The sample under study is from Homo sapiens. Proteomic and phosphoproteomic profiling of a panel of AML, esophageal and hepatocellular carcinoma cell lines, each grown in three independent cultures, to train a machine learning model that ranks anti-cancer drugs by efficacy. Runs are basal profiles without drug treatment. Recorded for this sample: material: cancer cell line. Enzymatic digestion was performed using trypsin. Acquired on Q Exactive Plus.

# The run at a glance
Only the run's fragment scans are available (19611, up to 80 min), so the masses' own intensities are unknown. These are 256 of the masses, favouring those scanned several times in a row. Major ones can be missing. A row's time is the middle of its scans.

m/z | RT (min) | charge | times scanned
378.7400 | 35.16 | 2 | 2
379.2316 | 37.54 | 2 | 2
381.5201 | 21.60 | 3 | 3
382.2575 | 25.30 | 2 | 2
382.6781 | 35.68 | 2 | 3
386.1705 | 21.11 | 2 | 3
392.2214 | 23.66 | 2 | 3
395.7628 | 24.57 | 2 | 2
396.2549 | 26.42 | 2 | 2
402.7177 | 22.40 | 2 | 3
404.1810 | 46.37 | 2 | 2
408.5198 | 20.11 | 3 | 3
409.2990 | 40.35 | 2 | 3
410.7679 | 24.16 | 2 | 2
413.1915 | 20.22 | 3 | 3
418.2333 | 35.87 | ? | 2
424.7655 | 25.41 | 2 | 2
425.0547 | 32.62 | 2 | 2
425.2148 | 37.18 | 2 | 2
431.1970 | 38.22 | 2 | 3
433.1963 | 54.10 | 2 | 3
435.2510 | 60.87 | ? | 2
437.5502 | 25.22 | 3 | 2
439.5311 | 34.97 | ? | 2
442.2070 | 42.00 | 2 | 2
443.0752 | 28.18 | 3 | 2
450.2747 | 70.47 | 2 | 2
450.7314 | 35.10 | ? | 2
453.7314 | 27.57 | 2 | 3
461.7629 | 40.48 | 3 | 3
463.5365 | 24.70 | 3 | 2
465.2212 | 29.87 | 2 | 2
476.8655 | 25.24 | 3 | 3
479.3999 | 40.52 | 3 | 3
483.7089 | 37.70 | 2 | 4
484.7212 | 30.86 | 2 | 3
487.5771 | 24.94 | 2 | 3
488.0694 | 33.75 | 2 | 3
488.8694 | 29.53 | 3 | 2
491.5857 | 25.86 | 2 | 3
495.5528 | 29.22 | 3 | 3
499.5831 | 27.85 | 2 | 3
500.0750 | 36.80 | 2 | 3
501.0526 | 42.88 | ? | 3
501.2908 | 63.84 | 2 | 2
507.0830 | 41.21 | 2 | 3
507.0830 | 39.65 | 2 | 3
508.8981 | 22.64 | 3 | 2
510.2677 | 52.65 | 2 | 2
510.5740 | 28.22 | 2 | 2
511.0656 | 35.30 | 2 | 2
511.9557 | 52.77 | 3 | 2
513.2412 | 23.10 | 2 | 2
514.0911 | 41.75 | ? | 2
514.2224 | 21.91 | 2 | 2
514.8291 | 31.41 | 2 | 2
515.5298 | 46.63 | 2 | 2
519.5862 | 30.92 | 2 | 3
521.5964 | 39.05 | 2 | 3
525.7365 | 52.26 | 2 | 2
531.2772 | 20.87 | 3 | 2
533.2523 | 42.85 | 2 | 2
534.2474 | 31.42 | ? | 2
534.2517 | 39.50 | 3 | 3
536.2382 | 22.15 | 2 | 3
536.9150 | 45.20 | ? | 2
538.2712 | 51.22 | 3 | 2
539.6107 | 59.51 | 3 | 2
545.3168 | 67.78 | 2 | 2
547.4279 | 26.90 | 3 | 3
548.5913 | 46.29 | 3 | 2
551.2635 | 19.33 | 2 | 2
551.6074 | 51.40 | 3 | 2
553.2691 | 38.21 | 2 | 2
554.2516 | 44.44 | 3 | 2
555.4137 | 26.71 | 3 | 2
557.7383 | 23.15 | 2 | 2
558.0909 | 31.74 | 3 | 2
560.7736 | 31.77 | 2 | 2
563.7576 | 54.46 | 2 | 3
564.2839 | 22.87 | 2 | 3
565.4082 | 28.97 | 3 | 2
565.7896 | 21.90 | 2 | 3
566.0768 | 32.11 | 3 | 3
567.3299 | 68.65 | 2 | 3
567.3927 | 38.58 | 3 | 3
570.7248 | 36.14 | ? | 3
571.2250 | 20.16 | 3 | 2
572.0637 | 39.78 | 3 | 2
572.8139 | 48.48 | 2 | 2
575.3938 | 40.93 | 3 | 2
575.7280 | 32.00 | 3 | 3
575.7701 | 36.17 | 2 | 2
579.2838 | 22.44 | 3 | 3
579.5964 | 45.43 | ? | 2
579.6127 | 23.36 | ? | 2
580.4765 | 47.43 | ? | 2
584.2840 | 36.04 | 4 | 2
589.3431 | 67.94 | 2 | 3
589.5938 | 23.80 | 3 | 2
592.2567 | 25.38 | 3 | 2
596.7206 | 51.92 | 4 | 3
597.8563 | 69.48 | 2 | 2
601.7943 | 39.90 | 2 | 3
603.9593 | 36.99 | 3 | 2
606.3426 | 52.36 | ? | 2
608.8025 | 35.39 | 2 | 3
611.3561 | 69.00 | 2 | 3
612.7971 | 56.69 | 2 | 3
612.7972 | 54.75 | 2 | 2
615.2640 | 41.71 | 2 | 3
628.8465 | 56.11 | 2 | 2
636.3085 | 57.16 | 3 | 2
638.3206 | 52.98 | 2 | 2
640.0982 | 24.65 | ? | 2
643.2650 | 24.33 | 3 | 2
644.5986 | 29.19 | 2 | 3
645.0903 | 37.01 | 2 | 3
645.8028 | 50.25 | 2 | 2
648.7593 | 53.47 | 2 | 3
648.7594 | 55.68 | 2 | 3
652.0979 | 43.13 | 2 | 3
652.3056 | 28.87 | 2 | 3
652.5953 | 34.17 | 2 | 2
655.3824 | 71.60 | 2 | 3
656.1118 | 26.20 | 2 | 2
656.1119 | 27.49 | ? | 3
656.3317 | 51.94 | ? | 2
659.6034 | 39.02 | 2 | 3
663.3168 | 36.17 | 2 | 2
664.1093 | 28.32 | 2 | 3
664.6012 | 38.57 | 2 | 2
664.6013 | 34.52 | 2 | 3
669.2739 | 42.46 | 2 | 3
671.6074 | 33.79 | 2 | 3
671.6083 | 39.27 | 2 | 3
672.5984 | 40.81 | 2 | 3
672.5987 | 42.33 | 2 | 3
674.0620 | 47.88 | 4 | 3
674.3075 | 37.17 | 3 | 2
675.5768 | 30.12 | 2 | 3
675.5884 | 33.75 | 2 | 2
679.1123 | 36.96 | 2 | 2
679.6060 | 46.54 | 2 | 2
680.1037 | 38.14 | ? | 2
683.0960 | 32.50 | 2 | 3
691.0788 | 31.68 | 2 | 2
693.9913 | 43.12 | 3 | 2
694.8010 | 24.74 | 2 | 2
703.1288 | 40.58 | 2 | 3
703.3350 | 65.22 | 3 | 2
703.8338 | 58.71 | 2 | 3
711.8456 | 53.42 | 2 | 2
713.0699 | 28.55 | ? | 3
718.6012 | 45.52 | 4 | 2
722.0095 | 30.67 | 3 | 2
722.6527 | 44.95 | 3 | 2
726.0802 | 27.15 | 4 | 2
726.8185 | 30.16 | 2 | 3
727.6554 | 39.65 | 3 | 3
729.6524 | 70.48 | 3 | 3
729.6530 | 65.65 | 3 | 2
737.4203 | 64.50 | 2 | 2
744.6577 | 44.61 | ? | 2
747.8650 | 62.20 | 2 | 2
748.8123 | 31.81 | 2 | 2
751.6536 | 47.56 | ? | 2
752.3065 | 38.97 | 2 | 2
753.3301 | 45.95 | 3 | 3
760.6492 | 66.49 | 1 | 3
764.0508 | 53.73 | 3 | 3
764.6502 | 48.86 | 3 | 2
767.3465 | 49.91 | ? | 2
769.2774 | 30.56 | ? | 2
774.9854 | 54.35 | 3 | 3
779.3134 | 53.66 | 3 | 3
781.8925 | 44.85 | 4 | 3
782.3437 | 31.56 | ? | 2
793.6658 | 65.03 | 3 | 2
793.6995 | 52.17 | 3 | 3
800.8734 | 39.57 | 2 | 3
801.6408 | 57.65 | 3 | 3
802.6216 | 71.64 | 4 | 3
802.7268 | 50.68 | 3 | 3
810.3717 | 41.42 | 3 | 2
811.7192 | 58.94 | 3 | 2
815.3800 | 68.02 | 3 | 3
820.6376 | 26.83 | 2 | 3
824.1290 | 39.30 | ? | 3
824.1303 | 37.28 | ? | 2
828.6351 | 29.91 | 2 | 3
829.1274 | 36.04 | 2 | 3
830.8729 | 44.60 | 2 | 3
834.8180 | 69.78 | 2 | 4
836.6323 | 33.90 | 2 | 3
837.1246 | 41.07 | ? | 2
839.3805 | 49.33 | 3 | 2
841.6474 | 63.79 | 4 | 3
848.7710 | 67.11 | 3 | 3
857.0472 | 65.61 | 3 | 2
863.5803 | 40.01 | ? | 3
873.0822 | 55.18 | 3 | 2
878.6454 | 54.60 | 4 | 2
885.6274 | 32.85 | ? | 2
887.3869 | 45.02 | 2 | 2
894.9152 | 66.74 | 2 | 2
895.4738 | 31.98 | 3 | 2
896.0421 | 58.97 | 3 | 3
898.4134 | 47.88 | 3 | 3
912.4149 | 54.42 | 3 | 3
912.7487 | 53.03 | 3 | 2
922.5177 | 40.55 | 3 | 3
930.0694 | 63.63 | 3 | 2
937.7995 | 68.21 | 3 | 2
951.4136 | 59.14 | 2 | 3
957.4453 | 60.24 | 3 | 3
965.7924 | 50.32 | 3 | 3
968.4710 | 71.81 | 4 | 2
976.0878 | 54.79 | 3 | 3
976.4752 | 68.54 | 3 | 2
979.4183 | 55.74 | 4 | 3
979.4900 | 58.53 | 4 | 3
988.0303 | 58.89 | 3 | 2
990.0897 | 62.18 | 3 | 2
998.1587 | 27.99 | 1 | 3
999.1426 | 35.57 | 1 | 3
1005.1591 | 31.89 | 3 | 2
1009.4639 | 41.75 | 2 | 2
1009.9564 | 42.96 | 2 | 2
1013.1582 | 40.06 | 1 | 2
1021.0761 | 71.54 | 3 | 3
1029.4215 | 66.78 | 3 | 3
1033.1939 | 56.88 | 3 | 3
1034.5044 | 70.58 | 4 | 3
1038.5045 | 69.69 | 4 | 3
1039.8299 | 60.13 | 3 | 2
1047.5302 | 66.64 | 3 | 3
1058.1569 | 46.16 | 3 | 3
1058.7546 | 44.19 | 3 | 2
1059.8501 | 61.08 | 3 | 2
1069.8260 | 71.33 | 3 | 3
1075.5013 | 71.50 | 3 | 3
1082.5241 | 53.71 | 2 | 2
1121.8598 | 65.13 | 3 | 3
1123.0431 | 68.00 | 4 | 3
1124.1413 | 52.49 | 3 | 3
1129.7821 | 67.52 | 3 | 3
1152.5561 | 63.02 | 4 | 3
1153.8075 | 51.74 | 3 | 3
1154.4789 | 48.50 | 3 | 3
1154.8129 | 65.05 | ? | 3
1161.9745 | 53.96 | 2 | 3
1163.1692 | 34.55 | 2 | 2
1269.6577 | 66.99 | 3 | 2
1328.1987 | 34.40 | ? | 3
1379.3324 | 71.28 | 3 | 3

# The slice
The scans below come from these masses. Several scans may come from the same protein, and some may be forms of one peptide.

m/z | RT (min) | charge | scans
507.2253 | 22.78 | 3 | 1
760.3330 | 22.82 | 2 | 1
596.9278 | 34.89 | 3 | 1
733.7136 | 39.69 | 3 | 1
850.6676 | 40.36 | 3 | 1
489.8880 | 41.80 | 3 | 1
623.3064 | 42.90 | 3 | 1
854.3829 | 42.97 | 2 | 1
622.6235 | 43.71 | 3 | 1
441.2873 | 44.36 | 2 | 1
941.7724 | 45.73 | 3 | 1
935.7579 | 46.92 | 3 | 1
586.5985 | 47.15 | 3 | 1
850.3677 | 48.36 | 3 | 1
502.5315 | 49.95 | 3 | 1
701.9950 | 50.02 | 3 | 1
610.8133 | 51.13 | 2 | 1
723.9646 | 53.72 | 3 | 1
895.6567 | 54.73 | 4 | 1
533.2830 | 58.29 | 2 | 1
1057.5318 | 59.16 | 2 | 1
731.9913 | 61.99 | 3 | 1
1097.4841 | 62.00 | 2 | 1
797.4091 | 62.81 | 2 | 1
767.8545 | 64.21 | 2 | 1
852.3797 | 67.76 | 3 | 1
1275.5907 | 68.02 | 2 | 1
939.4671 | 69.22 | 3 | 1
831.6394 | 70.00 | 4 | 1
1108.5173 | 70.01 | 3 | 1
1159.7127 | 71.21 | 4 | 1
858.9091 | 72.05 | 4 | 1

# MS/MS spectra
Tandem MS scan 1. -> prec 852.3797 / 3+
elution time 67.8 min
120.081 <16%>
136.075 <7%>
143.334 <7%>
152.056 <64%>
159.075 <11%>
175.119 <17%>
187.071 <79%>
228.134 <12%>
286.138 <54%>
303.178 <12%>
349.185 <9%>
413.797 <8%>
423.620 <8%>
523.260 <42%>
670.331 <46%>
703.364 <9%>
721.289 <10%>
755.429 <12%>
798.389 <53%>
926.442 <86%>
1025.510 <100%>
Fragment ions: 1025.510 y8, 926.442 y7, 187.071 b2, 286.138 b3, 798.389 y6, 670.331 y5, 523.260 y4, 175.119 y1, 120.081 imm F, 228.134 internal VQ, 303.178 y2, 159.075 a2, 703.364 y12-H3PO4++, 136.075 imm Y
Proposed peptide: DAVFDGSSC[+57.0215]IS[+79.9663]PTIVQQFGYQR - likely, 70% / DAVFDGSSC[+57.0215]ISPT[+79.9663]IVQQFGYQR - unlikely, 10% / none of these - unlikely, 20%
The doubt is over which residue is modified.

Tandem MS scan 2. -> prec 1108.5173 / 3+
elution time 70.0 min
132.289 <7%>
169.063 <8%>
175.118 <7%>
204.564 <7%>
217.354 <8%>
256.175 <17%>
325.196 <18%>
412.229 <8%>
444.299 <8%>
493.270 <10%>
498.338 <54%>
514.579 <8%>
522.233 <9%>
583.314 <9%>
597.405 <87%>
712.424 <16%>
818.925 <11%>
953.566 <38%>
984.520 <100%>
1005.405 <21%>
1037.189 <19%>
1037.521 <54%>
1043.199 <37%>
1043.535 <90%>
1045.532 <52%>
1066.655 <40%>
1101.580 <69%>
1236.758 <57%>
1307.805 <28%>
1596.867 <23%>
Fragment ions: 597.405 y5, 1236.758 y11, 498.338 y4, 1045.532 y19++, 1066.655 y9, 953.566 y8, 1307.805 y12, 1596.867 y14, 325.196 b3-H3PO4, 256.175 b2, 712.424 y6, 412.229 b4-H3PO4, 175.118 y1
Proposed peptide: RVS[+79.9663]SS[+79.9663]SELDLPSGDHC[+57.0215]EAGLLQLDVPLLR - unlikely, 25% / RVS[+79.9663]SSS[+79.9663]ELDLPSGDHC[+57.0215]EAGLLQLDVPLLR - unlikely, 25% / RVS[+79.9663]S[+79.9663]SSELDLPSGDHC[+57.0215]EAGLLQLDVPLLR - unlikely, 15% / RVSS[+79.9663]SS[+79.9663]ELDLPSGDHC[+57.0215]EAGLLQLDVPLLR - unlikely, 10% / none of these - unlikely, 25%
The doubt is over which residue is modified.

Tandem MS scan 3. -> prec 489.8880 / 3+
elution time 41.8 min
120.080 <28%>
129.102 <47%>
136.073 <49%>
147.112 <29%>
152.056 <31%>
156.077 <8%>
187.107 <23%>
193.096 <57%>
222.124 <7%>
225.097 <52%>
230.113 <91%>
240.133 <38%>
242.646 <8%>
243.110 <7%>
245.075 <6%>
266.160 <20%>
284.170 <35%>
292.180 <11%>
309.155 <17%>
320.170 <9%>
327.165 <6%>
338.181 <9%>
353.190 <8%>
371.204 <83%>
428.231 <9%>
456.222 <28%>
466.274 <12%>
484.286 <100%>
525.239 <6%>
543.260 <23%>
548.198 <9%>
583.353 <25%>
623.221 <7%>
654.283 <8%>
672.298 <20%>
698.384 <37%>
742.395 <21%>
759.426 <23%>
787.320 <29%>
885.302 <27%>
Fragment ions: 484.286 y4, 371.204 y3, 225.097 internal SH, 129.102 y1-H2O, 240.133 b2, 698.384 y6, 284.170 y2, 787.320 b7-H3PO4, 147.112 y1, 120.080 imm F, 456.222 b4-H2O, 885.302 b7, 583.353 y5, 543.260 b5-H3PO4, 266.160 y2-H2O, 672.298 b6-H3PO4, 309.155 b3-H2O, 466.274 y4-H2O, 292.180 y5++, 338.181 internal ISH, 320.170 internal ISH-H2O, 353.190 y3-H2O, 242.646 y4++, 623.221 b5-H2O, 222.124 b2-H2O, 245.075 internal ED, 327.165 b3
Proposed peptide: [-17.0265]-QKSFS[+79.9663]EDVISHK - possible, 55% / [-17.0265]-QKS[+79.9663]FSEDVISHK - possible, 40%
The doubt is over which residue is modified.

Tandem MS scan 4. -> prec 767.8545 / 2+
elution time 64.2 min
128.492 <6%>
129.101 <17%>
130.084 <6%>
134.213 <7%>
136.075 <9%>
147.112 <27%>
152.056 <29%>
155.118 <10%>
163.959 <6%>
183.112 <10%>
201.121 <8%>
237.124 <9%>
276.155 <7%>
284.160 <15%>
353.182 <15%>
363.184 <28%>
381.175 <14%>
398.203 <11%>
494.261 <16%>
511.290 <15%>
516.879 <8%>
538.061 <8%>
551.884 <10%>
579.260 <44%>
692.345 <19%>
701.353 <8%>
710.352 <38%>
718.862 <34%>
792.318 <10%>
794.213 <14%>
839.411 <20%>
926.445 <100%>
Fragment ions: 926.445 y8, 579.260 y5, 718.862 parent-H3PO4++, 363.184 y3, 147.112 y1, 839.411 y7, 692.345 y6, 129.101 y1-H2O, 284.160 b3-H3PO4, 511.290 b5-H3PO4, 398.203 b4-H3PO4, 183.112 b2-H2O, 201.121 b2, 276.155 y2, 130.084 y1-NH3
Proposed peptide: SLT[+79.9663]NLSFLTDSEK - likely, 75% / S[+79.9663]LTNLSFLTDSEK - unlikely, 20%
The doubt is over which residue is modified.

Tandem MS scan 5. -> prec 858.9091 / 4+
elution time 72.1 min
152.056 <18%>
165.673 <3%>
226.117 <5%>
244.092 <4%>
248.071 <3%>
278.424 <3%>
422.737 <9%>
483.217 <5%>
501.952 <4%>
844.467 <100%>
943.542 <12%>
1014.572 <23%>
Fragment ions: 844.467 y8, 1014.572 y10, 943.542 y9, 422.737 y8++, 226.117 internal PQ, 483.217 internal PQAAD, 248.071 b2
Proposed peptide: SC[+57.0215]S[+79.9663]PSPVSPQVQPQAADTISDSVAVPASLLGMR - unlikely, 15% / SC[+57.0215]SPS[+79.9663]PVSPQVQPQAADTISDSVAVPASLLGMR - unlikely, 15% / SC[+57.0215]SPSPVS[+79.9663]PQVQPQAADTISDSVAVPASLLGMR - unlikely, 15% / none of these - possible, 55%
The doubt is over which residue is modified.

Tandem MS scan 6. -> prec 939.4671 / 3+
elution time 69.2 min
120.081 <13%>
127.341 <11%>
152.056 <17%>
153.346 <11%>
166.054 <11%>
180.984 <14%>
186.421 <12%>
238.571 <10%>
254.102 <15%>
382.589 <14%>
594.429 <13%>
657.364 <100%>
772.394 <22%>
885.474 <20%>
Fragment ions: 657.364 y6, 772.394 y7, 885.474 y8, 120.081 imm F
Proposed peptide: LSDFLITGGGKGSGFS[+79.9663]LDVIDGPISQR - unlikely, 20% / LSDFLITGGGKGS[+79.9663]GFSLDVIDGPISQR - unlikely, 15% / LS[+79.9663]DFLITGGGKGSGFSLDVIDGPISQR - unlikely, 15% / LSDFLIT[+79.9663]GGGKGSGFSLDVIDGPISQR - unlikely, 10% / none of these - possible, 40%
The doubt is over which residue is modified.

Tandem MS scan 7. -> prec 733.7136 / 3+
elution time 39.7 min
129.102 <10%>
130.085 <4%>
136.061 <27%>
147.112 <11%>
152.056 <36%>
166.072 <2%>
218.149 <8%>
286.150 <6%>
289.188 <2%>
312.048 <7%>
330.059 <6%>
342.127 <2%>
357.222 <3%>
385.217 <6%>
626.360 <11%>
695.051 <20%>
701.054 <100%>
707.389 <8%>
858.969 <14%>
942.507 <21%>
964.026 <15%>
Fragment ions: 701.054 parent-H3PO4+++, 942.507 b19-H3PO4++, 858.969 y18-H3PO4++, 626.360 y13++, 147.112 y1, 129.102 y1-H2O, 218.149 y2, 286.150 b2, 385.217 b3, 130.085 y1-NH3, 357.222 a3, 289.188 y3
Proposed peptide: ERVPS[+79.9663]VAEAPQLRPAGTAAAK - likely, 80% / ERVPSVAEAPQLRPAGT[+79.9663]AAAK - unlikely, 5%
The doubt is over which residue is modified.

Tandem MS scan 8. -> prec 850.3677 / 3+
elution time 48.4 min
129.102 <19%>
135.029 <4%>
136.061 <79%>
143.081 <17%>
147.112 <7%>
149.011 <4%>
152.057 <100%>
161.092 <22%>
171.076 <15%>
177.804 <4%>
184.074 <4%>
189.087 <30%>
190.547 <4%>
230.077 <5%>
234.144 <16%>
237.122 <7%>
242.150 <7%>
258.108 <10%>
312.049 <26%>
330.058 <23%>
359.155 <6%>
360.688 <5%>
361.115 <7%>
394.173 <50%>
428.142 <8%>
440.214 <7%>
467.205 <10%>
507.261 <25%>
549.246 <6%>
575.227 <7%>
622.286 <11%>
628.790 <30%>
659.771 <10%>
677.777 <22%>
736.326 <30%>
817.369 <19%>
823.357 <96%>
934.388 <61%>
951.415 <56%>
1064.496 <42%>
Fragment ions: 823.357 y7, 934.388 y8-NH3, 951.415 y8, 394.173 y3, 1064.496 y9, 189.087 b2, 628.790 b12-H3PO4++, 736.326 y6, 507.261 y4, 677.777 b12++, 161.092 a2, 817.369 b8-H3PO4, 129.102 y1-H2O, 234.144 y2, 171.076 b2-H2O, 622.286 y5, 258.108 b3-H2O, 467.205 y8-H2O++, 361.115 internal NDM, 242.150 internal IQ, 440.214 internal PLND, 147.112 y1, 359.155 b4-H2O, 230.077 internal ND
Proposed peptide: STSTQKDS[+79.9663]PLNDMIQSNDLC[+57.0215]SK - probable, 85% / STS[+79.9663]TQKDSPLNDMIQSNDLC[+57.0215]SK - unlikely, 5%
The doubt is over which residue is modified.

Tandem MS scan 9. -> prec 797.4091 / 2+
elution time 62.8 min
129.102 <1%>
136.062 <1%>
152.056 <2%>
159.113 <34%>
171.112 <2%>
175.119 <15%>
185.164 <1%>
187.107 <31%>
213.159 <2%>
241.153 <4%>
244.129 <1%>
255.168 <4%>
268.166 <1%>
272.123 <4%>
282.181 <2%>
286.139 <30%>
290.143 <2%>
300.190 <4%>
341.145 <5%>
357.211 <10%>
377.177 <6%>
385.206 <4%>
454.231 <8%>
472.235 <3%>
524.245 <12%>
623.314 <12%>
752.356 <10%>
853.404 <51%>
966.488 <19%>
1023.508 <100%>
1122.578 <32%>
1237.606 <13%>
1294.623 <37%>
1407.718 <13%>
Fragment ions: 1023.508 y9, 853.404 y7, 1294.623 y12, 159.113 a2, 1122.578 y10, 187.107 b2, 286.139 internal LGD, 966.488 y8, 175.119 y1, 1237.606 y11, 1407.718 y13, 623.314 y5, 524.245 y4, 357.211 b4, 752.356 y6, 454.231 b5-H2O, 377.177 y3, 385.206 internal VLGD, 272.123 internal GDV, 300.190 b3, 472.235 b5, 171.112 internal LG, 282.181 b3-H2O, 213.159 internal VL, 290.143 y2, 185.164 internal VL-CO
Proposed peptide: SVLGDVGITEVFSDR - confident, 99%

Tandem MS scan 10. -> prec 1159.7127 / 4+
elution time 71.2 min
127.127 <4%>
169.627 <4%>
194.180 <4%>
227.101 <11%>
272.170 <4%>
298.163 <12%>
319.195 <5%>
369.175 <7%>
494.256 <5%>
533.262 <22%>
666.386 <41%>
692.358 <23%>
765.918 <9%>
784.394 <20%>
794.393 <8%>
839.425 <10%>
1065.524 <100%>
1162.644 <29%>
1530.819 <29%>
Fragment ions: nothing assigned
Proposed peptide: not identified

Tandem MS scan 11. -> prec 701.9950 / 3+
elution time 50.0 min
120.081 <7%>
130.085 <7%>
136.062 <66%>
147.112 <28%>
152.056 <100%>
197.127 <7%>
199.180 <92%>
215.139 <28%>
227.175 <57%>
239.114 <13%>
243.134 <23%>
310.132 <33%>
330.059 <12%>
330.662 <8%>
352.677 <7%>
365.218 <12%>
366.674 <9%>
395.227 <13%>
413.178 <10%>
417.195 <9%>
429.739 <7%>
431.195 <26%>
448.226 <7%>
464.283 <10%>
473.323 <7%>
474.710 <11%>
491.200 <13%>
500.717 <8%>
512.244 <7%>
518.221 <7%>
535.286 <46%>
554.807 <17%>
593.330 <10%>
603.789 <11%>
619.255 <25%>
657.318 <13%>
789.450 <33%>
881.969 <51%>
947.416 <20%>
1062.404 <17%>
Fragment ions: 789.450 y7, 310.132 b5++, 147.112 y1, 431.195 b7++, 619.255 b5, 491.200 b4, 395.227 y7++, 239.114 b2, 365.218 y3, 474.710 b8++, 593.330 y5, 464.283 y4, 417.195 internal LESS, 366.674 b6++, 518.221 b9++, 120.081 imm F, 429.739 y8-H3PO4++, 130.085 y1-NH3
Proposed peptide: THDHQLESSLS[+79.9663]PVEVFAK - confident, 98%

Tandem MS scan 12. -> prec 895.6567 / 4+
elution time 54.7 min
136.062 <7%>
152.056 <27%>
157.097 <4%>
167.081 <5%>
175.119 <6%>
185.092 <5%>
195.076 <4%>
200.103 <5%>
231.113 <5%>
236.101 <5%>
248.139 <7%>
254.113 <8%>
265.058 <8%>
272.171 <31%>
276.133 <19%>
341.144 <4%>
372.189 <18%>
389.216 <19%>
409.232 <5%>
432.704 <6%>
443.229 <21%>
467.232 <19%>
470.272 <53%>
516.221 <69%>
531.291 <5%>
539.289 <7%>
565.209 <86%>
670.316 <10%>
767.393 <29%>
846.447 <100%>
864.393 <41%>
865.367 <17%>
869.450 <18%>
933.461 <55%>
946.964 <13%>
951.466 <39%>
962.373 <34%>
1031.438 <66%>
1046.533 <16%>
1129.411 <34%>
Fragment ions: 565.209 y9++, 516.221 y9-H3PO4++, 1031.438 y9-H3PO4, 470.272 y4, 1129.411 y9, 272.171 y2, 443.229 b4-NH3, 389.216 b3, 276.133 b2, 869.450 b8-NH3, 372.189 b3-NH3, 865.367 y7, 946.964 b20++, 265.058 internal PS[+79.9663], 539.289 y5-H3PO4, 248.139 a2, 175.119 y1, 531.291 b5, 167.081 internal SP-H2O, 200.103 internal AQ, 185.092 internal SP, 157.097 internal SP-CO
Proposed peptide: QFIAAQNLGPASGHGTPASSPSSSSLPS[+79.9663]PMS[+79.9663]PTPR - probable, 90%

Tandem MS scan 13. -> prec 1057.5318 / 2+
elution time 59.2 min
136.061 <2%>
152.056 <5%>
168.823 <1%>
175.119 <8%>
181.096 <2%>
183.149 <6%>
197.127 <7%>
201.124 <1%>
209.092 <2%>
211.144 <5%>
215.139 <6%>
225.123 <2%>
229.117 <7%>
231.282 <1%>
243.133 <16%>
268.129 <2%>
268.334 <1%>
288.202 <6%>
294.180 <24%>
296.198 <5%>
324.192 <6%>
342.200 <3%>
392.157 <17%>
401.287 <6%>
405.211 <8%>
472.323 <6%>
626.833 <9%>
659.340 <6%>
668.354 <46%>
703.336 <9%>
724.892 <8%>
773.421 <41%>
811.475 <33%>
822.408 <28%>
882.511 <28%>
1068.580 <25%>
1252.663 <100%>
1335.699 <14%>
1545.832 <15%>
Fragment ions: 1252.663 y12, 668.354 y13-H3PO4++, 773.421 y15-H3PO4++, 811.475 y7, 822.408 y15++, 882.511 y8, 1068.580 y10, 392.157 internal PLT[+79.9663], 243.133 b2, 1545.832 y15-H3PO4, 1335.699 y13-H3PO4, 626.833 y12++, 175.119 y1, 724.892 y14-H3PO4++, 229.117 internal VE, 324.192 b3-H2O, 183.149 internal PL-CO, 215.139 a2, 472.323 y4, 288.202 y2, 401.287 y3, 211.144 internal PL, 342.200 b3, 225.123 b2-H2O, 201.124 internal VE-CO
Proposed peptide: ELVEPLT[+79.9663]PSGEAPNQALLR - confident, 99%

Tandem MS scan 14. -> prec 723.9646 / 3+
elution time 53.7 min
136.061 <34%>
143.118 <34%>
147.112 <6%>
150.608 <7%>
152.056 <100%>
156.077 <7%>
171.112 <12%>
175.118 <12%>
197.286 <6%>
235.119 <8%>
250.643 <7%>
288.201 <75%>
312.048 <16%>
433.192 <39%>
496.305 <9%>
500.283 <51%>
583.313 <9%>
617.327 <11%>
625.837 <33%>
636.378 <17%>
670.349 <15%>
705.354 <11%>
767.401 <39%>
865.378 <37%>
Fragment ions: 288.201 y2, 500.283 y4, 433.192 y7++, 767.401 y7-H3PO4, 865.378 y7, 143.118 a2, 670.349 y6-H3PO4, 175.118 y1, 171.112 b2, 583.313 y5-H3PO4, 235.119 internal PH, 250.643 y4++
Proposed peptide: GLPHWNSQS[+79.9663]SMPST[+79.9663]PDLR - unlikely, 35% / GLPHWNS[+79.9663]QSSMPST[+79.9663]PDLR - unlikely, 30% / GLPHWNSQSS[+79.9663]MPST[+79.9663]PDLR - unlikely, 15% / none of these - unlikely, 20%
The doubt is over which residue is modified.

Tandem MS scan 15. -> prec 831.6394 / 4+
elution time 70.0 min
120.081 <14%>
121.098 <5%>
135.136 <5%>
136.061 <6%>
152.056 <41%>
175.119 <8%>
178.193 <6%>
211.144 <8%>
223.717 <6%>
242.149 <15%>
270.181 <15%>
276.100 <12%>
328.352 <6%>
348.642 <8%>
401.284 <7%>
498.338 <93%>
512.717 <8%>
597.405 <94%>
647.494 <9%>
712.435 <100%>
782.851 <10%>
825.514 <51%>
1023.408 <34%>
Fragment ions: 712.435 y6, 597.405 y5, 498.338 y4, 825.514 y7, 1023.408 b9-H3PO4, 242.149 internal LQ, 120.081 b2-NH3++, 211.144 internal LP, 175.119 y1, 401.284 y3
Proposed peptide: RVS[+79.9663]SSS[+79.9663]ELDLPSGDHC[+57.0215]EAGLLQLDVPLLR - unlikely, 15% / RVSSS[+79.9663]S[+79.9663]ELDLPSGDHC[+57.0215]EAGLLQLDVPLLR - unlikely, 15% / RVSS[+79.9663]SS[+79.9663]ELDLPSGDHC[+57.0215]EAGLLQLDVPLLR - unlikely, 15% / RVS[+79.9663]S[+79.9663]SSELDLPSGDHC[+57.0215]EAGLLQLDVPLLR - unlikely, 15% / none of these - possible, 40%
The doubt is over which residue is modified.

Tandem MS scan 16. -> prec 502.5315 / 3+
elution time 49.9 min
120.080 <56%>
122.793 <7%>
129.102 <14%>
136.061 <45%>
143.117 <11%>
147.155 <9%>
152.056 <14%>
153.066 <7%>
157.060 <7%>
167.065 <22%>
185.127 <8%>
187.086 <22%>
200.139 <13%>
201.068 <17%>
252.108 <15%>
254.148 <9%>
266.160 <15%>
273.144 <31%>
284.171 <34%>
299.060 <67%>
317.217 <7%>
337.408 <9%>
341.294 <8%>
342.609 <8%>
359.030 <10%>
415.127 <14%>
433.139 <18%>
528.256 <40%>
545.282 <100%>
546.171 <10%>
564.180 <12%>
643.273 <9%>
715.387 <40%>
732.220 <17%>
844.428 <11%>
Fragment ions: 545.282 y4, 120.080 imm F, 715.387 y6, 528.256 y4-NH3, 284.171 y2, 273.144 y4++, 433.139 b4-H3PO4, 252.108 internal NH, 266.160 y2-H2O, 129.102 y1-H2O, 564.180 b5-H3PO4, 844.428 y7, 157.060 b2-H3PO4
Proposed peptide: S[+79.9663]SM[+15.9949]EMEGIFNHK - possible, 55% / SS[+79.9663]M[+15.9949]EMEGIFNHK - unlikely, 35% / S[+79.9663]SMEM[+15.9949]EGIFNHK - unlikely, 5%
The doubt is over which residue is modified.

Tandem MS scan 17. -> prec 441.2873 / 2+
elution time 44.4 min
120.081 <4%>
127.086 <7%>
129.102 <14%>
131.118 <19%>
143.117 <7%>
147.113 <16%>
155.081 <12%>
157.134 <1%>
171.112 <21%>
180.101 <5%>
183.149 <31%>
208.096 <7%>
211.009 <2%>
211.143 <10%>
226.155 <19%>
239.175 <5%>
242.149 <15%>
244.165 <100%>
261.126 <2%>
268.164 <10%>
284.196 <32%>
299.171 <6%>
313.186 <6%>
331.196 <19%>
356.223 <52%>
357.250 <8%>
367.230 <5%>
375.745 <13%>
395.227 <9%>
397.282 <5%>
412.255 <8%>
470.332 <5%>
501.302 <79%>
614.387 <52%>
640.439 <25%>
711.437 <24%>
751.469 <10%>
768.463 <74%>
Fragment ions: nothing assigned
Proposed peptide: unassigned

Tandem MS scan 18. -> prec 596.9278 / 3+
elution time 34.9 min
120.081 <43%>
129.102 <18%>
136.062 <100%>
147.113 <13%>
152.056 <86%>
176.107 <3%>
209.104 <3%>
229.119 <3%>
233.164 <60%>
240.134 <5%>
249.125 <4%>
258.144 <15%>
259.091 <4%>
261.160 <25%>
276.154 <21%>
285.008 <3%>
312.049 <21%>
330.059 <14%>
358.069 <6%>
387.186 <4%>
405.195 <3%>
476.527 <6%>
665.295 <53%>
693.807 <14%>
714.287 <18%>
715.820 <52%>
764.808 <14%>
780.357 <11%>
Fragment ions: nothing assigned
Proposed peptide: unassigned

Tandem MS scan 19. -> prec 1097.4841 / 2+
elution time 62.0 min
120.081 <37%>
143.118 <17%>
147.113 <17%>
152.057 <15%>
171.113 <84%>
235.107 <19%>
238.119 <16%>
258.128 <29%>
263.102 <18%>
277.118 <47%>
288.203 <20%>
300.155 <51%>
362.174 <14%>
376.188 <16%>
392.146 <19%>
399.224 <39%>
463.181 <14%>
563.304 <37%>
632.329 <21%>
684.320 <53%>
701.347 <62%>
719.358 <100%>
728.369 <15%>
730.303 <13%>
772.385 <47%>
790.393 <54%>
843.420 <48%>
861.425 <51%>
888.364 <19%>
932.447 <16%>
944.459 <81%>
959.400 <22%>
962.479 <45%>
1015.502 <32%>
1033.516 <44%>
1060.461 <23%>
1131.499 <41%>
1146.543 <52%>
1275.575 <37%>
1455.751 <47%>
Fragment ions: 719.358 y7-H3PO4, 171.113 b2, 790.393 y8-H3PO4, 300.155 internal ALD, 861.425 y9-H3PO4, 277.118 internal FE, 962.479 y10-H3PO4, 1033.516 y11-H3PO4, 1131.499 y11, 399.224 b4, 120.081 imm F, 563.304 y5, 1060.461 y10, 959.400 y9, 632.329 y6-H3PO4, 392.146 internal DFE, 888.364 y8, 235.107 internal DF-CO, 263.102 internal DF, 143.118 a2, 147.113 y1, 932.447 b8, 376.188 internal LDF, 730.303 y6
Proposed peptide: VALDFEQEMATAASS[+79.9663]SSLEK - likely, 75% / VALDFEQEMATAASSSS[+79.9663]LEK - unlikely, 20% / VALDFEQEMATAASSS[+79.9663]SLEK - unlikely, 5%
The doubt is over which residue is modified.

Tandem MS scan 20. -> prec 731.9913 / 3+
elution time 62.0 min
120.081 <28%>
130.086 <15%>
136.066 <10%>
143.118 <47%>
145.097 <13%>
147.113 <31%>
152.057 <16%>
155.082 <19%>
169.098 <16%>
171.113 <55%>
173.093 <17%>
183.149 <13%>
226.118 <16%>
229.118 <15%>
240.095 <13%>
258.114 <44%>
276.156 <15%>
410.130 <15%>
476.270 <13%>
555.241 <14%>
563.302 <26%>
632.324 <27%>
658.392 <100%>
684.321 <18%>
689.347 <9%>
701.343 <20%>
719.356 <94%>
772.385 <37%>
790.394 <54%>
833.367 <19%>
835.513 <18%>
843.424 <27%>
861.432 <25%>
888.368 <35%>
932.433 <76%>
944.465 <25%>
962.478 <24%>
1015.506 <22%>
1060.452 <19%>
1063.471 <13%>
Fragment ions: 719.356 y7-H3PO4, 932.433 b8, 171.113 b2, 790.394 y8-H3PO4, 143.118 a2, 888.368 y8, 147.113 y1, 120.081 imm F, 632.324 y6-H3PO4, 563.302 y5, 861.432 y9-H3PO4, 962.478 y10-H3PO4, 155.082 internal AT-H2O, 1060.452 y10, 173.093 internal AT, 130.086 y1-NH3, 276.156 y2, 229.118 internal LD, 145.097 internal AT-CO, 476.270 y4, 1063.471 b9
Proposed peptide: VALDFEQEMATAASS[+79.9663]SSLEK - probable, 90% / VALDFEQEMATAAS[+79.9663]SSSLEK - unlikely, 5%
The doubt is over which residue is modified.

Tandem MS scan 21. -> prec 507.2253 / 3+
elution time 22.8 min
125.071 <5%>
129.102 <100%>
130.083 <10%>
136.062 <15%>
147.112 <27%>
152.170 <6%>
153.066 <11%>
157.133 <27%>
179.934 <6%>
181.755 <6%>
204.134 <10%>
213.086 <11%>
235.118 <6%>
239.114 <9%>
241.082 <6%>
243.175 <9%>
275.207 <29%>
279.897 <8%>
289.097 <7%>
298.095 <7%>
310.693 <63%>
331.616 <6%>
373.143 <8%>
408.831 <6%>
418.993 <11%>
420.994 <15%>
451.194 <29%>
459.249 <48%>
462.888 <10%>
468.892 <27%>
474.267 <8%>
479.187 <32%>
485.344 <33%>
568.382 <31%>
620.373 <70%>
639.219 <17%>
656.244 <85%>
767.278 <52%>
Fragment ions: 129.102 y1-H2O, 767.278 b6, 485.344 y4, 479.187 b4, 568.382 y5-H3PO4, 451.194 a4, 275.207 y2, 147.112 y1, 639.219 b5, 213.086 a2, 243.175 y4++, 241.082 b2
Proposed peptide: [-17.0265]-QETHC[+57.0215]QST[+79.9663]PLKK - probable, 95% / [-17.0265]-QETHC[+57.0215]QS[+79.9663]TPLKK - unlikely, 5%
The doubt is over which residue is modified.

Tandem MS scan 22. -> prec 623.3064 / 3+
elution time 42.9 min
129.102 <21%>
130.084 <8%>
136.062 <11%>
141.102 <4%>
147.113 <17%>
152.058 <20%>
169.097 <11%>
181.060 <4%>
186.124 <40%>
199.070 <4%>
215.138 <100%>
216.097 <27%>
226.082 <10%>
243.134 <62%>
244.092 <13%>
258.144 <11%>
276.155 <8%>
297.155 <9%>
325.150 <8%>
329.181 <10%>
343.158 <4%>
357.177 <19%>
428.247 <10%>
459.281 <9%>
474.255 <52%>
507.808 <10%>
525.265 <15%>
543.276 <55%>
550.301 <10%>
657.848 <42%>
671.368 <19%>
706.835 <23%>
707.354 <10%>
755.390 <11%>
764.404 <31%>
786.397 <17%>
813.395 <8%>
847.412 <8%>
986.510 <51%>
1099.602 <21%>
Fragment ions: 215.138 a2, 243.134 b2, 543.276 b5, 474.255 y4, 986.510 y9-H3PO4, 657.848 y12-H3PO4++, 764.404 y14-H3PO4++, 216.097 internal SQ, 706.835 y12++, 1099.602 y10-H3PO4, 129.102 y1-H2O, 357.177 b3, 671.368 y6-H3PO4, 786.397 y7-H3PO4, 147.113 y1, 525.265 b5-H2O, 244.092 internal EN, 258.144 y2-H2O, 550.301 y10-H3PO4++, 226.082 internal EN-H2O, 428.247 internal VSQL, 329.181 a3, 325.150 internal ENV-H2O, 813.395 y14++, 130.084 y1-NH3, 276.155 y2, 343.158 internal ENV
Proposed peptide: LENVSQLSLDKS[+79.9663]PTEK - confident, 99%

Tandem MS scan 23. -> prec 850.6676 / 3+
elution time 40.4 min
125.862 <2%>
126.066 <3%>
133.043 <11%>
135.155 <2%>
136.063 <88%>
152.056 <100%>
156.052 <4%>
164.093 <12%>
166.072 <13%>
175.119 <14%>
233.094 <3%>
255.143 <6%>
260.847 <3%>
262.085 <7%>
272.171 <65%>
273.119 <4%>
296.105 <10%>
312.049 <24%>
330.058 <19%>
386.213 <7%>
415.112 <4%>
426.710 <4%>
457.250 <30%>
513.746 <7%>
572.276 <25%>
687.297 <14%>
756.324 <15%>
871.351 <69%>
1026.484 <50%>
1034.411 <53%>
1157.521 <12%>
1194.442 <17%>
Fragment ions: 871.351 y8-H3PO4, 272.171 y2, 1034.411 y9-H3PO4, 1026.484 b10, 457.250 y4, 572.276 y5, 1194.442 y10-H3PO4, 756.324 y7-H3PO4, 175.119 y1, 687.297 y6, 1157.521 b11, 133.043 imm C(cam), 513.746 b10++, 386.213 y3, 262.085 internal TC[+57.0215], 255.143 y2-NH3, 273.119 b3, 233.094 internal MT
Proposed peptide: GSQVTHSSLEMTC[+57.0215]YDS[+79.9663]DDANPR - confident, 99%

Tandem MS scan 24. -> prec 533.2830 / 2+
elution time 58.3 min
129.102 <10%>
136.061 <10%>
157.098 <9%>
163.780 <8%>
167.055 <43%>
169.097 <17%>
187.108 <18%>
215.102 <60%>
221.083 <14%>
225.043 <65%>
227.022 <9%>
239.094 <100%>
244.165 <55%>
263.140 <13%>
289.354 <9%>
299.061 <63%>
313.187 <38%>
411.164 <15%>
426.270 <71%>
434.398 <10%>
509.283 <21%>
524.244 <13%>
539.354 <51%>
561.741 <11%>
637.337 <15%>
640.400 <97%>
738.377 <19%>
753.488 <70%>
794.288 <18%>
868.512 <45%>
Fragment ions: 640.400 y6-H3PO4, 426.270 y4-H3PO4, 753.488 y7-H3PO4, 215.102 b2, 244.165 y2, 539.354 y5-H3PO4, 868.512 y8-H3PO4, 313.187 y3-H3PO4, 738.377 y6, 187.108 a2, 411.164 y3, 637.337 y5, 524.244 y4, 129.102 y1-H2O
Proposed peptide: VDLTLLS[+79.9663]PK - confident, 99%

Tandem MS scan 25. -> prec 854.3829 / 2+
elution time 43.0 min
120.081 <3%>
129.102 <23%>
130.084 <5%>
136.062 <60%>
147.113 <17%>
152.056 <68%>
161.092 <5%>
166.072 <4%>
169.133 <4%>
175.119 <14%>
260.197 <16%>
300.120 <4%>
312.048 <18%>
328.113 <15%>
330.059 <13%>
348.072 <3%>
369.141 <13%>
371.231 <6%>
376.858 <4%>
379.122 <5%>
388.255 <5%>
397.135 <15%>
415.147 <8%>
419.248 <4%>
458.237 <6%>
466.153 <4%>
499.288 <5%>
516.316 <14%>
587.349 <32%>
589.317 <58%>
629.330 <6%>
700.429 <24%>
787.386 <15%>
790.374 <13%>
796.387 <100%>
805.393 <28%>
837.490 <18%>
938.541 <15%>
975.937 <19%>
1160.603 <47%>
Fragment ions: 587.349 y5, 805.393 parent-H3PO4++, 700.429 y6, 129.102 y1-H2O, 837.490 y7, 147.113 y1, 260.197 y2, 397.135 b4-H2O, 938.541 y8, 328.113 b3, 516.316 y4, 415.147 b4, 371.231 y3-NH3, 499.288 y4-NH3, 130.084 y1-NH3, 388.255 y3, 419.248 y7++, 300.120 a3
Proposed peptide: [-17.0265]-QDTSSS[+79.9663]TTHLAQQLK - possible, 40% / [-17.0265]-QDTSS[+79.9663]STTHLAQQLK - unlikely, 25% / [-17.0265]-QDTSSST[+79.9663]THLAQQLK - unlikely, 20% / [-17.0265]-QDTS[+79.9663]SSTTHLAQQLK - unlikely, 10%
The doubt is over which residue is modified.

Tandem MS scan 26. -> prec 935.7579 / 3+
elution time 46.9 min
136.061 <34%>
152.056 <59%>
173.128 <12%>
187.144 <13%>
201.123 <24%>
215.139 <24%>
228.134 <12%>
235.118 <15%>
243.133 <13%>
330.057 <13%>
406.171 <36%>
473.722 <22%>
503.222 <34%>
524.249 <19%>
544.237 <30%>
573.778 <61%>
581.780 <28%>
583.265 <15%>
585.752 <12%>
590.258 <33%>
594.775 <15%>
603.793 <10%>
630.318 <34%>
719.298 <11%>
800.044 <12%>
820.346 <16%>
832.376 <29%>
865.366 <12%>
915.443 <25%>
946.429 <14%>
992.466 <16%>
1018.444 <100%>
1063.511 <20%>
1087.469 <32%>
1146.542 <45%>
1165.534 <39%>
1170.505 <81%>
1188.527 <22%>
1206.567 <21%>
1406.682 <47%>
Fragment ions: 573.778 y9++, 1146.542 y9, 1087.469 y20++, 215.139 a2, 473.722 y7++, 946.429 y7, 243.133 b2, 865.366 b17-NH3++, 719.298 y5
Proposed peptide: IEM[+15.9949]NKADNDAGNAAIDSLLNY[+79.9663]ETVK - possible, 55% / none of these - possible, 45%

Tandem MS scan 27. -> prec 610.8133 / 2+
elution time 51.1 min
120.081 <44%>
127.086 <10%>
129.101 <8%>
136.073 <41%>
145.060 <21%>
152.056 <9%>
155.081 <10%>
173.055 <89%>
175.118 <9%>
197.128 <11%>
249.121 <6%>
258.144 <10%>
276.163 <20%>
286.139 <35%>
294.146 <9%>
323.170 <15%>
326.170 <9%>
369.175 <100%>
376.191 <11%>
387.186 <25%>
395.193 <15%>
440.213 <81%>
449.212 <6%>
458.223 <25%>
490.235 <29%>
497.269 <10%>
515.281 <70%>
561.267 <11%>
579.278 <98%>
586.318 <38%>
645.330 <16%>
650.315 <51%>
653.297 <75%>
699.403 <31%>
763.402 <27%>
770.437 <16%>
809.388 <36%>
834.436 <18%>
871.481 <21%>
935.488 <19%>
Fragment ions: 369.175 b3-H2O, 440.213 b4-H2O, 650.315 y5, 586.318 y5-CH4SO, 699.403 y6-CH4SO, 763.402 y6, 387.186 b3, 458.223 b4, 834.436 y7, 770.437 y7-CH4SO, 294.146 y2, 129.101 y1-H2O
Proposed peptide: EEKALNLEM[+15.9949]K - probable, 90%

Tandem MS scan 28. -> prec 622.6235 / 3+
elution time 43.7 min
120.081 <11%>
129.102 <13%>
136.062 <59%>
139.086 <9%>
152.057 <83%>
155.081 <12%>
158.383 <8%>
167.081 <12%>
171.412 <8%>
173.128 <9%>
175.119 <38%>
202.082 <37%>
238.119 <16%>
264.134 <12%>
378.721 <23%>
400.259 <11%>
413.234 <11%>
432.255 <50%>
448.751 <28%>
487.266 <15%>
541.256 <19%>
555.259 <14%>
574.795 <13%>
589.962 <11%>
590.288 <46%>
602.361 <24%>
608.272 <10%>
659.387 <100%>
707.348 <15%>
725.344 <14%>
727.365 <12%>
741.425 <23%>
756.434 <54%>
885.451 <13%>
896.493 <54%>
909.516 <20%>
Fragment ions: 659.387 y7, 756.434 y8, 896.493 y10-H3PO4, 432.255 y4, 175.119 y1, 202.082 b2, 448.751 y10-H3PO4++, 602.361 y6, 378.721 y8++, 707.348 b7-H2O, 555.259 b11-H3PO4++, 727.365 y15-H3PO4++, 155.081 internal PG, 413.234 y9-H3PO4++, 589.962 parent-H3PO4+++, 608.272 b6-H2O
Proposed peptide: SNIHSSVM[+15.9949]AS[+79.9663]PGGLSAVR - confident, 99%

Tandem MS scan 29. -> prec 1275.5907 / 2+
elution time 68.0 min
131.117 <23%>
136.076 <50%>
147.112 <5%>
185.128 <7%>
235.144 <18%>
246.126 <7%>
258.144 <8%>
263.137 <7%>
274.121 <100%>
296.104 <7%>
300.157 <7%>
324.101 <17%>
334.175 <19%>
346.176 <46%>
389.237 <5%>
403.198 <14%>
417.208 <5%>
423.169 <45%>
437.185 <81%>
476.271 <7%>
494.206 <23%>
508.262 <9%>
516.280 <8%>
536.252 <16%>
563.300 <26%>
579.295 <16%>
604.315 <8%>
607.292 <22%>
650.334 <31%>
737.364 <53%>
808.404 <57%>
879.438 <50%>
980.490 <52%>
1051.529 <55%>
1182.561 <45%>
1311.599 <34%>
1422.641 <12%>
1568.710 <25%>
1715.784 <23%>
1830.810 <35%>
Compared with scan 20, the neutral mass is about 356.21 Da heavier. The peaks in common include that scan's y1, y4 and y5.
Fragment ions: 274.121 b2, 437.185 b3, 808.404 y8, 1051.529 y11, 737.364 y7, 980.490 y10, 136.076 imm Y, 879.438 y9, 423.169 internal C[+57.0215]YV, 1182.561 y12, 1830.810 y17, 1311.599 y13, 650.334 y6, 563.300 y5, 1568.710 y15, 1715.784 y16, 494.206 internal C[+57.0215]YVA, 607.292 b5, 334.175 internal YVA, 235.144 internal YV-CO, 324.101 internal C[+57.0215]Y, 579.295 a5, 536.252 b4, 1422.641 y14-NH3, 258.144 y2-H2O, 185.128 internal AL, 300.157 internal ALD, 476.271 y4, 246.126 a2, 263.137 internal YV, 296.104 internal C[+57.0215]Y-CO, 389.237 y3, 147.112 y1
Proposed peptide: LC[+57.0215]YVALDFEQEMATAASSSSLEK - confident, 99%

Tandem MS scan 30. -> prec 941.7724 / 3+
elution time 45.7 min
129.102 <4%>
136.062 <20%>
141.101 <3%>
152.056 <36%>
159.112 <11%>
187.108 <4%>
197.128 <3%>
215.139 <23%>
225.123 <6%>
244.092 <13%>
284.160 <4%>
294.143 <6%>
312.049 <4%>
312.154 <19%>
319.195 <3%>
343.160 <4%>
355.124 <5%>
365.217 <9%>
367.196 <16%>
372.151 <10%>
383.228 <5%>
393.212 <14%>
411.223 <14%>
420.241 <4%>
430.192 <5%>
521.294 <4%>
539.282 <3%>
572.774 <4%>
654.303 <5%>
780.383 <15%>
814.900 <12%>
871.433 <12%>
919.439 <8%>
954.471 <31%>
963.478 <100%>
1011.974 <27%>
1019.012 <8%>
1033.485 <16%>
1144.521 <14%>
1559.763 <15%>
Fragment ions: 963.478 y19-H3PO4++, 215.139 a2, 312.154 b3-H2O, 1033.485 y10, 1559.763 y15, 780.383 y15++, 411.223 b4-H2O, 1144.521 y11-NH3, 244.092 internal QD, 871.433 y17-H3PO4++, 814.900 y16-H3PO4++, 159.112 internal SV-CO, 372.151 internal QDQ, 919.439 y9, 225.123 b2-H2O, 430.192 internal SVQD, 654.303 b6-H2O, 420.241 y4, 187.108 internal SV, 343.160 internal VQD, 521.294 y5, 572.774 y11-NH3++, 129.102 y1-H2O, 539.282 b5-H2O, 319.195 y3
Proposed peptide: ELSVQDQPSLS[+79.9663]PTSLQNSSSHTTTAK - probable, 90%

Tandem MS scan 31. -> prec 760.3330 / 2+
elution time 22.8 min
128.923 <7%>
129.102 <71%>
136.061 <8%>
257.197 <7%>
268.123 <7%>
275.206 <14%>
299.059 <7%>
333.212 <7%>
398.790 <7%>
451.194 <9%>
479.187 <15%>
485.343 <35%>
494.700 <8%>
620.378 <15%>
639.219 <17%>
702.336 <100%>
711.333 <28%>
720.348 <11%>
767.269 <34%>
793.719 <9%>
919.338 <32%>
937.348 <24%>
Same neutral mass as scan 21, in a different charge state and at about the same time. The peaks in common include that scan's b4, b5, b6, y2 and y4.
Fragment ions: 129.102 y1-H2O, 485.343 y4, 767.269 b6, 937.348 b8-H3PO4, 639.219 b5, 479.187 b4, 275.206 y2, 451.194 a4, 257.197 y2-H2O
Proposed peptide: [-17.0265]-QETHC[+57.0215]QST[+79.9663]PLKK - likely, 70% / [-17.0265]-QETHC[+57.0215]QS[+79.9663]TPLKK - unlikely, 20%
The doubt is over which residue is modified.

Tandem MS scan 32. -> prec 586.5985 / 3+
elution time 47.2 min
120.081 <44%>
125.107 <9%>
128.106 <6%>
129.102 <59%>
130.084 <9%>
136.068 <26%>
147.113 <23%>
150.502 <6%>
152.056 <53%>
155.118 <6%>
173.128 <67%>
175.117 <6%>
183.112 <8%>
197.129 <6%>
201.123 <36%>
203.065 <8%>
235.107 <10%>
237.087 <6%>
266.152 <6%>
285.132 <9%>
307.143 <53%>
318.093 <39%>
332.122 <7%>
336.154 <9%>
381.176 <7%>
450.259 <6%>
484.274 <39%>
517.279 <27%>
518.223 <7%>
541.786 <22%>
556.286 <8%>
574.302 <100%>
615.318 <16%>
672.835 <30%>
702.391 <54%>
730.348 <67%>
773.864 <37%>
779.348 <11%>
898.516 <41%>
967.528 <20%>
Fragment ions: 574.302 y5, 730.348 y13-H3PO4++, 173.128 a2, 129.102 y1-H2O, 702.391 y6, 307.143 y2, 120.081 imm F, 898.516 y8, 318.093 internal SDD, 484.274 y9-H3PO4++, 773.864 y14-H3PO4++, 201.123 b2, 672.835 y12-H3PO4++, 517.279 y4, 147.113 y1, 541.786 y10-H3PO4++, 615.318 y11-H3PO4++, 130.084 y1-NH3, 203.065 internal SD, 183.112 b2-H2O, 197.129 internal PV
Proposed peptide: LSDDFDS[+79.9663]PVKGPLC[+57.0215]K - confident, 99%

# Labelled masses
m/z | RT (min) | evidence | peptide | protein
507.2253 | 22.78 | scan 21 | [-17.0265]-QETHC[+57.0215]QST[+79.9663]PLKK (site uncertain) | ANLN
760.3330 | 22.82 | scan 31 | [-17.0265]-QETHC[+57.0215]QST[+79.9663]PLKK (site uncertain) | ANLN
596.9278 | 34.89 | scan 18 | not assigned | -
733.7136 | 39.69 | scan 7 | ERVPS[+79.9663]VAEAPQLRPAGTAAAK (site uncertain) | KANK2
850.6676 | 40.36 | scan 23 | GSQVTHSSLEMTC[+57.0215]YDS[+79.9663]DDANPR | NAV1
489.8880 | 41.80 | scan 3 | [-17.0265]-QKSFS[+79.9663]EDVISHK (site uncertain) | DST
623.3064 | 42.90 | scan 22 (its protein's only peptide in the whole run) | LENVSQLSLDKS[+79.9663]PTEK | PARG (rests on one peptide)
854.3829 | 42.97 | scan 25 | [-17.0265]-QDTSSS[+79.9663]TTHLAQQLK (site uncertain) | ANLN
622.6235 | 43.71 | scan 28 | SNIHSSVM[+15.9949]AS[+79.9663]PGGLSAVR | ANLN
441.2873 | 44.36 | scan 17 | not assigned | -
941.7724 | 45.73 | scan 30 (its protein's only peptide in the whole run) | ELSVQDQPSLS[+79.9663]PTSLQNSSSHTTTAK | CNOT4 (rests on one peptide)
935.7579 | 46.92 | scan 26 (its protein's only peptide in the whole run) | IEM[+15.9949]NKADNDAGNAAIDSLLNY[+79.9663]ETVK (uncertain) | ABCB7, if the peptide is right (rests on one peptide)
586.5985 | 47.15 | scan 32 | LSDDFDS[+79.9663]PVKGPLC[+57.0215]K | RSF1
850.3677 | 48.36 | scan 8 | STSTQKDS[+79.9663]PLNDMIQSNDLC[+57.0215]SK (site uncertain) | DST
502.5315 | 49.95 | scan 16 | S[+79.9663]SM[+15.9949]EMEGIFNHK (site uncertain) | TRIO
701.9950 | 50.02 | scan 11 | THDHQLESSLS[+79.9663]PVEVFAK | DSN1
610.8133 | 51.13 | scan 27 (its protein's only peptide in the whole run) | EEKALNLEM[+15.9949]K | WDR87 (rests on one peptide)
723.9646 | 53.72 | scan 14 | GLPHWNSQS[+79.9663]SMPST[+79.9663]PDLR (only a guess) | FRMD4A, if the peptide is right
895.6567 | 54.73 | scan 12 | QFIAAQNLGPASGHGTPASSPSSSSLPS[+79.9663]PMS[+79.9663]PTPR | PALLD
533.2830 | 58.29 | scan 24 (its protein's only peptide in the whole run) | VDLTLLS[+79.9663]PK | MAP4 (rests on one peptide)
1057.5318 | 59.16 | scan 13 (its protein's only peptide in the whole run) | ELVEPLT[+79.9663]PSGEAPNQALLR | EGFR (rests on one peptide)
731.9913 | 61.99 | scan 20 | VALDFEQEMATAASS[+79.9663]SSLEK (site uncertain) | ACTG1 (or a close relative)
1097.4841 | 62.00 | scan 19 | VALDFEQEMATAASS[+79.9663]SSLEK (site uncertain) | ACTG1 (or a close relative)
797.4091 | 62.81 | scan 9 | SVLGDVGITEVFSDR | SERPINA1 of Bos taurus, a contaminant
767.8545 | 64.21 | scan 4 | SLT[+79.9663]NLSFLTDSEK (site uncertain) | NAV1
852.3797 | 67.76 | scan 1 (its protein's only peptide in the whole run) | DAVFDGSSC[+57.0215]IS[+79.9663]PTIVQQFGYQR (uncertain) | RAF1, if the peptide is right (rests on one peptide)
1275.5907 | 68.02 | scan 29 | LC[+57.0215]YVALDFEQEMATAASSSSLEK | ACTG1 (or a close relative)
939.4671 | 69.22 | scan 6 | LSDFLITGGGKGSGFS[+79.9663]LDVIDGPISQR (only a guess) | SIPA1L1, if the peptide is right
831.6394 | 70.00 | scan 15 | RVS[+79.9663]SSS[+79.9663]ELDLPSGDHC[+57.0215]EAGLLQLDVPLLR (only a guess) | MYO18A, if the peptide is right
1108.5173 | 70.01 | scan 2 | RVS[+79.9663]SS[+79.9663]SELDLPSGDHC[+57.0215]EAGLLQLDVPLLR (only a guess) | MYO18A, if the peptide is right
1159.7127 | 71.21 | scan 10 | not assigned | -
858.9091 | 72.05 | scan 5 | SC[+57.0215]S[+79.9663]PSPVSPQVQPQAADTISDSVAVPASLLGMR (only a guess) | ANLN, if the peptide is right

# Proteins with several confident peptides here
- Scans 3 and 8: 2 peptides of Dystonin (DST, Q03001). These scans cover residues 3018-3039 and 3966-3977 of its 7570 residues.
- Scans 4 and 23: 2 peptides of Neuron navigator 1 (NAV1, Q8NEY1). These scans cover residues 90-102 and 281-302 of its 1877 residues.
- Scans 19, 20 and 29: 2 peptides of Actin, cytoplasmic 2 (ACTG1, P63261). These scans cover residues 216-238 of its 375 residues. Each could also come from a close relative.
- Scans 21, 25, 28 and 31: 3 peptides of Anillin (ANLN, Q9NQW6). These scans cover residues 414-428, 465-476 and 918-935 of its 1124 residues. Scan 5 may belong here too.